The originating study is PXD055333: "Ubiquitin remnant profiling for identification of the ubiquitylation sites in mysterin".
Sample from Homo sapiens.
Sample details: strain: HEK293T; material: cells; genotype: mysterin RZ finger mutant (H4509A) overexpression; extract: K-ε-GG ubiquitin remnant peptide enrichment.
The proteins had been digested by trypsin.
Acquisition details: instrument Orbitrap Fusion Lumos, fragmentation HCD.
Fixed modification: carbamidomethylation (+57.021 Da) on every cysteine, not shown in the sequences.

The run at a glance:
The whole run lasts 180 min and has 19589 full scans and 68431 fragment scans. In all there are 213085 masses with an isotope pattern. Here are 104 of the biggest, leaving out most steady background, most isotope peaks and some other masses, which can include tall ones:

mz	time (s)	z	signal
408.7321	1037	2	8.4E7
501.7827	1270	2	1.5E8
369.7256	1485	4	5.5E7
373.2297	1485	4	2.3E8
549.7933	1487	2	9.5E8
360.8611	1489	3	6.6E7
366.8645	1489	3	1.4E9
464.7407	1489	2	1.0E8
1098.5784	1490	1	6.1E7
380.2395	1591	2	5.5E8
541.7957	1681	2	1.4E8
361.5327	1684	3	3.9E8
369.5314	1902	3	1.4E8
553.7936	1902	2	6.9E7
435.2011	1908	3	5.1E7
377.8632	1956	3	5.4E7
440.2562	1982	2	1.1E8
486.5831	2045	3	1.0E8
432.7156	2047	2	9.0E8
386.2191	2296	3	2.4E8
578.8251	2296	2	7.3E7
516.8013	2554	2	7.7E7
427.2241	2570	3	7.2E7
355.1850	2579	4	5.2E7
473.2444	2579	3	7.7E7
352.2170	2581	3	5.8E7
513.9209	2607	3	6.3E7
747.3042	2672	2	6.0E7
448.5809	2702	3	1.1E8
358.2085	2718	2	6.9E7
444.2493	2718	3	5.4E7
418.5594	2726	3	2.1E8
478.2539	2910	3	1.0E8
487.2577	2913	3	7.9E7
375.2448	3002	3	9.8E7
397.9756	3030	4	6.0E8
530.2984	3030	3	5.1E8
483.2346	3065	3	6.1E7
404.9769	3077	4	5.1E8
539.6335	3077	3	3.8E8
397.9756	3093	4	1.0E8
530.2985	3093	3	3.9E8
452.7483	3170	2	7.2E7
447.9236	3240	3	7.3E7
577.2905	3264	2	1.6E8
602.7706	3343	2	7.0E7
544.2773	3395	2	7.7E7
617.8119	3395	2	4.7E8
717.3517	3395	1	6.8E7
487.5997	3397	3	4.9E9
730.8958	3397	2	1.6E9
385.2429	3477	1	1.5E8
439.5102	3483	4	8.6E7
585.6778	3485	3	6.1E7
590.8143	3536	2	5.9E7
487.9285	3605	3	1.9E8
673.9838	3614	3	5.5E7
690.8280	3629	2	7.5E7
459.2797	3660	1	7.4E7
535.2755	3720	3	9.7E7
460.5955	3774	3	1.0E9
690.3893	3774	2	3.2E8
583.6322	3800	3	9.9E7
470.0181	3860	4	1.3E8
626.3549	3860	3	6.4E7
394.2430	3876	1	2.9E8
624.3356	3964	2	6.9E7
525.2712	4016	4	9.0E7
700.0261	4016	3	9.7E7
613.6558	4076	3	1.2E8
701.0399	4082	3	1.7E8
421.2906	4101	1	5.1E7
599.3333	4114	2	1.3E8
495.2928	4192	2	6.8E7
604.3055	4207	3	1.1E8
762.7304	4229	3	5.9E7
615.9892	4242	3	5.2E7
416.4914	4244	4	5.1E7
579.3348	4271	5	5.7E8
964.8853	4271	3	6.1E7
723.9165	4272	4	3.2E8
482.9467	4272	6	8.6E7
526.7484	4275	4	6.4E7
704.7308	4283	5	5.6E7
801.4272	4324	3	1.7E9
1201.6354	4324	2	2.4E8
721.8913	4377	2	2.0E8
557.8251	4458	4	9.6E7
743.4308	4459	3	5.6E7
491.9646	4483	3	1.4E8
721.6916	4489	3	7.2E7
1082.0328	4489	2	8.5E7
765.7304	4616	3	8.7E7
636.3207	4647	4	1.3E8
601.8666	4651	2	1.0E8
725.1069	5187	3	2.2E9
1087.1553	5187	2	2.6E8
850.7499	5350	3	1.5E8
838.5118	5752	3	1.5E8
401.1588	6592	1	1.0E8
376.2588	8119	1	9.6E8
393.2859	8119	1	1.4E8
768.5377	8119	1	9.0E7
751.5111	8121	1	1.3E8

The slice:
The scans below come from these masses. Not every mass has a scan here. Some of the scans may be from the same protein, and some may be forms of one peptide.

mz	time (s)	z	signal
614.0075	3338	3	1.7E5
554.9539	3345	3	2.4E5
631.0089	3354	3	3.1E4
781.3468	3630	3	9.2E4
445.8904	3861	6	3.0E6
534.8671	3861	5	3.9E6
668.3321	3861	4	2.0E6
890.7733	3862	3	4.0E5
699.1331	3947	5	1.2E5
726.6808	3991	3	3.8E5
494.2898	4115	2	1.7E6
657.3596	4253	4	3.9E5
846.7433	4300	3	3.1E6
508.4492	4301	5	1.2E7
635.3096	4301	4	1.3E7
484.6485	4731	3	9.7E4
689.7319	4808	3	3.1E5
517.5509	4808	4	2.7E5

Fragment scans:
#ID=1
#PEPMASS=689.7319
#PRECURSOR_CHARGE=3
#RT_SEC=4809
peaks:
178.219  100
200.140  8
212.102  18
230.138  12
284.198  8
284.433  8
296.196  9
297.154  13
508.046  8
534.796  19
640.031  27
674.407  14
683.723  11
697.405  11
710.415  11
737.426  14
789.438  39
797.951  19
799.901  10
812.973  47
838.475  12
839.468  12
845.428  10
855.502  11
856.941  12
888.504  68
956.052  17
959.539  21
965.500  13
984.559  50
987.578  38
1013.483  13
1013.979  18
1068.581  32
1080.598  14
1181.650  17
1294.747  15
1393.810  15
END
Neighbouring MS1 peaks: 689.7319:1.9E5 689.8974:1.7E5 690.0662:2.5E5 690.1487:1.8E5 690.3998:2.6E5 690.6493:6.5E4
Best match: VGSAKPGLQK[+114.0429]VVDVLDSIK (99%)
Assigned peaks:
- 888.504: y8
- 984.559: y18^2
- 812.973: y14^2
- 789.438: y7
- 987.578: y9
- 956.052: y17^2
- 737.426: internal PGLQK[+114.0429]V
- 674.407: y6
- 1080.598: b10
- 297.154: b4-H2O
- 838.475: b9
- 683.723: parent-H2O^3
- 697.405: b13^2
- 710.415: b8
- 200.140: internal AK

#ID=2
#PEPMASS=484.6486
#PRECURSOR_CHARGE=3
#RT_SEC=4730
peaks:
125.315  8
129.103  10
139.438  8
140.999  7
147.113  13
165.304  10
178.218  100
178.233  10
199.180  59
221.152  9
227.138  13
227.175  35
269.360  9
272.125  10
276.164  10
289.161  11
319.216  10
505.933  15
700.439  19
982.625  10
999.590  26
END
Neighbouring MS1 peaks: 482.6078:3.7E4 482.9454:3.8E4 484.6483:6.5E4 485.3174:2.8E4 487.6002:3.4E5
Best match: ILILGK[+114.0429]LNNLVK (90%)
Assigned peaks:
- 199.180: a2
- 227.175: b2
- 999.590: y8
- 700.439: y6
- 147.113: y1
- 129.103: y1-H2O

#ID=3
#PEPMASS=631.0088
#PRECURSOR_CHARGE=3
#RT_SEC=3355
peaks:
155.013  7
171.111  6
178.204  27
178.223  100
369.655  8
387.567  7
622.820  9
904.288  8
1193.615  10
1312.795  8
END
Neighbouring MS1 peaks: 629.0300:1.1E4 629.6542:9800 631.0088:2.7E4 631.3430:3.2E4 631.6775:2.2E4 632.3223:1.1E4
Best match: AVTIAK[+114.0429]QANCPLYVTK (50%); or AVTIAKQANCPLYVTK[+114.0429] (10%)
These differ only in where the modification sits.
Assigned peaks under the best match:
- 1193.615: y10
- 171.111: b2

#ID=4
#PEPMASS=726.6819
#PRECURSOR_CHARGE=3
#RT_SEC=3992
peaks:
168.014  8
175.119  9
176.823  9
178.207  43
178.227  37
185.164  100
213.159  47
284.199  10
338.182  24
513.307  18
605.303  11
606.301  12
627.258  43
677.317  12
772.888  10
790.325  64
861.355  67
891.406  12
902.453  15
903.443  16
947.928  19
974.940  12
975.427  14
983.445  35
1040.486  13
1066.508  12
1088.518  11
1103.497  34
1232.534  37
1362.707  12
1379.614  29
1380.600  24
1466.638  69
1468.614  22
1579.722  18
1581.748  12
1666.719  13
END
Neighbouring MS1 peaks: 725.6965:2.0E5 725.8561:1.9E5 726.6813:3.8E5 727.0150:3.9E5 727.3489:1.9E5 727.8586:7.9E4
Best match: VLANNSLSFEK[+114.0429]AYCEYR (99%)
Assigned peaks:
- 185.164: a2
- 1466.638: y10
- 861.355: y6
- 790.325: y5
- 213.159: b2
- 627.258: y4
- 1232.534: y8
- 983.445: y15^2
- 1103.497: y7
- 1379.614: y9
- 338.182: y2
- 947.928: y14^2
- 1579.722: y11
- 974.940: y15-NH3^2
- 284.199: b3
- 175.119: y1

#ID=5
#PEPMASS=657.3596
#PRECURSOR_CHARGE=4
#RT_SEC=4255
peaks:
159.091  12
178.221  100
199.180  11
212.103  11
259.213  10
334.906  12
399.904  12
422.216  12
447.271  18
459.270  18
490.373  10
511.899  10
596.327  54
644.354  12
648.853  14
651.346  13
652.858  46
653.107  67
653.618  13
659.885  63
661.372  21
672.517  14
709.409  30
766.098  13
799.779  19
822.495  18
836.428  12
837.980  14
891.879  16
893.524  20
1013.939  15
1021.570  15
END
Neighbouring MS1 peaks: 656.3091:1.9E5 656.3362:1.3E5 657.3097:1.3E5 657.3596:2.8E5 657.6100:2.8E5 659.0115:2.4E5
Best match: QTTSNLGHLNK[+114.0429]PSIQALIHGLNR (99%)
Assigned peaks:
- 653.107: parent-NH3^4
- 659.885: y12^2
- 596.327: y5
- 652.858: parent-H2O^4
- 709.409: y6
- 661.372: y17^3
- 893.524: y8
- 799.779: y21^3
- 459.270: y4
- 822.495: y7
- 447.271: y8^2
- 1021.570: y9
- 837.980: y14^2
- 766.098: y20^3
- 422.216: internal NLGH
- 212.103: b2-H2O

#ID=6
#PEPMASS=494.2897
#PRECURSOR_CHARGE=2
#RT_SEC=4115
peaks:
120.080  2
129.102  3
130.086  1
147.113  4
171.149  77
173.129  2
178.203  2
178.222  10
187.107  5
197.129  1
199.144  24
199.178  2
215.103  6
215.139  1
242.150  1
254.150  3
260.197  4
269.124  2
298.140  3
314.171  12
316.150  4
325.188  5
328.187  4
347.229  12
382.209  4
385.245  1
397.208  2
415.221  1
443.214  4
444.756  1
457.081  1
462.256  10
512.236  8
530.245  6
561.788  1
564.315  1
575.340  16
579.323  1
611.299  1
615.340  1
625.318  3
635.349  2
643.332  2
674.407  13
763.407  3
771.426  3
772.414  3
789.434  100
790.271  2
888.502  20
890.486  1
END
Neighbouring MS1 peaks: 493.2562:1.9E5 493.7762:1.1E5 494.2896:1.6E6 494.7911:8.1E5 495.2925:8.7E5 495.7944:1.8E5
Relative to scan 1, the neutral mass is about 1079.61 Da lighter. The peaks in common include scan 1's y6, y7 and y8. Moved by the same mass, divided by the ion's charge: scan 1's y18^2 to 444.756 (y8^2 here).
Best match: VVDVLDSIK (99%)
Assigned peaks:
- 789.434: y7
- 171.149: a2
- 199.144: b2
- 888.502: y8
- 575.340: y5
- 674.407: y6
- 314.171: b3
- 347.229: y3
- 462.256: y4
- 215.103: internal VD
- 187.107: internal VD-CO
- 147.113: y1
- 260.197: y2
- 316.150: internal LDS
- 328.187: internal DVL
- 443.214: internal DVLD
- 772.414: y7-NH3
- 771.426: y7-H2O
- 298.140: internal LDS-H2O
- 129.102: y1-H2O
- 415.221: internal VLDS
- 130.086: y1-NH3
- 444.756: y8^2

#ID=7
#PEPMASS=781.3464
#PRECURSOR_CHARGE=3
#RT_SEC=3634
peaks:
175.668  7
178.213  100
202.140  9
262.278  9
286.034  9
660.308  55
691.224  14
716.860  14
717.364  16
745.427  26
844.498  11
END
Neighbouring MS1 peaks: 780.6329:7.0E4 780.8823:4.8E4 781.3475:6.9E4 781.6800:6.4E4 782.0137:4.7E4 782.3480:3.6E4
Best match: CGSPSDSSTTEEMEVAVSK[+114.0429]AR (60%)
Assigned peaks:
- 745.427: y6
- 691.224: b7
- 844.498: y7

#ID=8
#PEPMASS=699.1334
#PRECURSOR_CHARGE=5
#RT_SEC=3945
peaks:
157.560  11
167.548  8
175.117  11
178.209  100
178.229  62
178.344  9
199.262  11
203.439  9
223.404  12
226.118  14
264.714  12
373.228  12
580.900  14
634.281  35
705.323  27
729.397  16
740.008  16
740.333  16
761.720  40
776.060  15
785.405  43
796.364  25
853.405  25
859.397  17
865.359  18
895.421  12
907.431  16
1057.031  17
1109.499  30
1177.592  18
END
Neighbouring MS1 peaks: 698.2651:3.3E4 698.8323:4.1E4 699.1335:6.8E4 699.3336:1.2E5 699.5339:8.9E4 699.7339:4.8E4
Best match: ILQHFHSESK[+114.0429]PICAVGHGVAALCCATNEDR (60%)
Assigned peaks:
- 785.405: b21^3
- 761.720: b20^3
- 634.281: y5
- 705.323: y6
- 865.359: y7
- 1177.592: b21^2
- 1057.031: b18^2
- 175.117: y1

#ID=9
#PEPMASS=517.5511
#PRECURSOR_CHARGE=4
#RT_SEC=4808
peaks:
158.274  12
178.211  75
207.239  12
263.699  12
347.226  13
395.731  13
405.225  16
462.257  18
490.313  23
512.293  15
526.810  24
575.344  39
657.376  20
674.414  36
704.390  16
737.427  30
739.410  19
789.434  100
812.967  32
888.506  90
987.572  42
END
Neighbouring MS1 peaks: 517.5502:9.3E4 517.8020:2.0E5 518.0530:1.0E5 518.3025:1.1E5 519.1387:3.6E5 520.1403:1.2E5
Same neutral mass as scan 1, at another charge and at about the same time. Recurring here: scan 1's y6, y7, y8, y9 and y14^2.
Best match: VGSAKPGLQK[+114.0429]VVDVLDSIK (80%); or VGSAK[+114.0429]PGLQKVVDVLDSIK (10%)
These differ only in where the modification sits.
Assigned peaks under the best match:
- 789.434: y7
- 888.506: y8
- 987.572: y9
- 575.344: y5
- 674.414: y6
- 812.967: y14^2
- 737.427: internal PGLQK[+114.0429]V
- 657.376: y6-NH3
- 462.257: y4
- 347.226: y3

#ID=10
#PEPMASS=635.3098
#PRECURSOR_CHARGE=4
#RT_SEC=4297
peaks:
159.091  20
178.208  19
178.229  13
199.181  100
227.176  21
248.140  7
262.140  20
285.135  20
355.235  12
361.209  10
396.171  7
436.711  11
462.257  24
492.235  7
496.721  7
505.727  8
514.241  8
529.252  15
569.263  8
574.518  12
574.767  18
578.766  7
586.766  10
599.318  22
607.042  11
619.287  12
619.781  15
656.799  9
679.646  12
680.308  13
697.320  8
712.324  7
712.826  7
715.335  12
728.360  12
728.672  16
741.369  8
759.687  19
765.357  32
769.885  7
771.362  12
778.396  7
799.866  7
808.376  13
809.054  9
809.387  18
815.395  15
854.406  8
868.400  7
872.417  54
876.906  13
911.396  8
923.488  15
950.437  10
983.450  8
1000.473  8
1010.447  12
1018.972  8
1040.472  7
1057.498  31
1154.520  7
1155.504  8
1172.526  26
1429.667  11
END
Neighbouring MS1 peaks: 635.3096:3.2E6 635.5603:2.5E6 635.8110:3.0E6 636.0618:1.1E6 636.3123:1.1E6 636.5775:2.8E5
Best match: LIQFHFHWGSLDGQGSEHTVDK (99%)
Assigned peaks:
- 199.181: a2
- 872.417: y8
- 1057.498: y10
- 1172.526: y11
- 462.257: y4
- 599.318: y5
- 227.176: b2
- 159.091: imm W
- 285.135: internal FH
- 262.140: y2
- 809.387: y21^3+i
- 728.672: y19^3
- 815.395: y7
- 529.252: y10^2
- 923.488: b7
- 876.906: y16^2
- 808.376: y15^2
- 355.235: b3
- 728.360: y6
- 771.362: y20^3
- 715.335: y14^2
- 679.646: y18^3
- 1010.447: y18-NH3^2
- 1429.667: y14
- 436.711: y8^2
- 607.042: y21^4
- 586.766: y11^2
- 361.209: y3
- 950.437: y17^2
- 809.054: y21^3
- 1000.473: y9
- 1018.972: y18^2
- 854.406: y8-H2O
- 741.369: b12^2
- 569.263: internal FHFH
- 983.450: y9-NH3
- 1155.504: y11-NH3
- 1154.520: y11-H2O
- 868.400: y16-NH3^2
- 769.885: b13^2
- 799.866: y15-NH3^2
- 578.766: y20^4
- 1040.472: y10-NH3

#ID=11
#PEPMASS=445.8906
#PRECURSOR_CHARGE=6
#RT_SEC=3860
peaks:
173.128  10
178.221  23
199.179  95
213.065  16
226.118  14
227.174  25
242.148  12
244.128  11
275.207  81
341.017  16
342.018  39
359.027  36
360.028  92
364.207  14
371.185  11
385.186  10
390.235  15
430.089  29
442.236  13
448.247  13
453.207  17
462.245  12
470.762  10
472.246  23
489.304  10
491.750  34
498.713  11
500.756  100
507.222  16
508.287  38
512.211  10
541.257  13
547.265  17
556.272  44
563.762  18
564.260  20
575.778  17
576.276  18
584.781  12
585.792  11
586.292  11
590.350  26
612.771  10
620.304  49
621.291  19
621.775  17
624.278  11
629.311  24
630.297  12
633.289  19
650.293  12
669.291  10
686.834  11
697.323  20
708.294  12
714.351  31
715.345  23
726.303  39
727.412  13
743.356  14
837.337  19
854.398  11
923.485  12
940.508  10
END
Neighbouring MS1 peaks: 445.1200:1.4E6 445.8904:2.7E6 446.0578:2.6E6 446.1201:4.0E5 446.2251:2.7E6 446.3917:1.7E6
Best match: LIQFHFHW[+3.9949]GSLDGQGSEHTVDKK (85%)
Assigned peaks:
- 500.756: y9^2
- 199.179: a2
- 275.207: y2
- 620.304: b10-H2O^2
- 556.272: y10-NH3^2
- 491.750: y9-H2O^2
- 590.350: y5
- 227.174: b2
- 629.311: b10^2
- 472.246: y8^2
- 453.207: internal HTVD
- 390.235: y3
- 364.207: y6^2
- 743.356: b12^2
- 727.412: y6
- 242.148: internal IQ
- 923.485: b7
- 584.781: y11-NH3^2
- 462.245: b7^2
- 586.292: b9^2+i
- 585.792: b9^2
- 244.128: internal DK
- 489.304: y4

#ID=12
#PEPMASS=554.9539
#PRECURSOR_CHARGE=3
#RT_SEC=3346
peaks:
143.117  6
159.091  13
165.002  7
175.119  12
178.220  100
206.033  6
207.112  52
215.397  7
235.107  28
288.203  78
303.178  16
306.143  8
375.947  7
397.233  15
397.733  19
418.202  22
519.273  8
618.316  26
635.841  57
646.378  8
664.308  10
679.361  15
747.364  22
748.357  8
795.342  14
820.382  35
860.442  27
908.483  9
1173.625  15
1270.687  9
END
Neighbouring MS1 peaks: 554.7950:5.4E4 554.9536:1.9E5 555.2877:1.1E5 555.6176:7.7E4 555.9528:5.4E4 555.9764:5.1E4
Best match: AYASPAK[+114.0429]LESIDGAR (99%)
Assigned peaks:
- 635.841: y11^2
- 207.112: a2
- 235.107: b2
- 860.442: y8
- 618.316: y6
- 747.364: y7
- 418.202: y4
- 303.178: y3
- 679.361: y12^2
- 1173.625: y10
- 175.119: y1
- 1270.687: y11
- 306.143: b3

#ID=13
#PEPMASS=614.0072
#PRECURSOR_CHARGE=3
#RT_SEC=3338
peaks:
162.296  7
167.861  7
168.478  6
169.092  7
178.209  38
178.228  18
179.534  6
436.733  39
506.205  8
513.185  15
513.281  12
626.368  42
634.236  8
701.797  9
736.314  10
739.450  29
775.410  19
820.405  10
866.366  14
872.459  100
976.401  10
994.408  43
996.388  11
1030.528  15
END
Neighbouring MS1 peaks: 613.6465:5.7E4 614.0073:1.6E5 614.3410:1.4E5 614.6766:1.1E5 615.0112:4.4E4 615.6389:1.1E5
Best match: HYIVLLASAPTEK[+114.0429]QR (90%)
Assigned peaks:
- 872.459: y6
- 626.368: b5
- 436.733: y6^2
- 739.450: b6
- 775.410: y5
- 1030.528: y8
- 513.281: b4

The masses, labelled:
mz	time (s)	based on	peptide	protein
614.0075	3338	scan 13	HYIVLLASAPTEK[+114.0429]QR	PAPOLA
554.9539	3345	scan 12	AYASPAK[+114.0429]LESIDGAR	GATD1
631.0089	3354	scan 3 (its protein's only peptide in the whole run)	AVTIAK[+114.0429]QANCPLYVTK (uncertain)	DPYSL4, if the peptide is right (rests on one peptide)
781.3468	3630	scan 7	CGSPSDSSTTEEMEVAVSK[+114.0429]AR (uncertain)	AKT2, if the peptide is right
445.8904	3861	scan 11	LIQFHFHW[+3.9949]GSLDGQGSEHTVDKK	CA2
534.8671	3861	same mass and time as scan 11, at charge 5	LIQFHFHW[+3.9949]GSLDGQGSEHTVDKK	CA2
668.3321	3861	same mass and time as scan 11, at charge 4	LIQFHFHW[+3.9949]GSLDGQGSEHTVDKK	CA2
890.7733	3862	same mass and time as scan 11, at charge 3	LIQFHFHW[+3.9949]GSLDGQGSEHTVDKK	CA2
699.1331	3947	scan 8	ILQHFHSESK[+114.0429]PICAVGHGVAALCCATNEDR (uncertain)	GATD1, if the peptide is right
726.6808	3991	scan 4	VLANNSLSFEK[+114.0429]AYCEYR	SRP72
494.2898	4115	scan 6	VVDVLDSIK	CA2
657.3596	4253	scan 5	QTTSNLGHLNK[+114.0429]PSIQALIHGLNR	PSMD14
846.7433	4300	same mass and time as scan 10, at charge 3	LIQFHFHWGSLDGQGSEHTVDK	CA2
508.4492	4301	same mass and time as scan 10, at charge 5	LIQFHFHWGSLDGQGSEHTVDK	CA2
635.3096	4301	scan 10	LIQFHFHWGSLDGQGSEHTVDK	CA2
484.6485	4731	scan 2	ILILGK[+114.0429]LNNLVK	PAPOLA
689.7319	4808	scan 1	VGSAKPGLQK[+114.0429]VVDVLDSIK	CA2
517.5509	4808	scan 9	VGSAKPGLQK[+114.0429]VVDVLDSIK (site uncertain)	CA2

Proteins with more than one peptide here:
- Scans 1, 6, 9, 10 and 11: 4 peptides of Carbonic anhydrase 2 (CA2, P00918). These scans cover residues 90-112 and 149-167 of its 260 residues.
- Scans 2 and 13: 2 peptides of Poly(A) polymerase alpha (PAPOLA, P51003). These scans cover residues 62-73 and 373-387 of its 745 residues.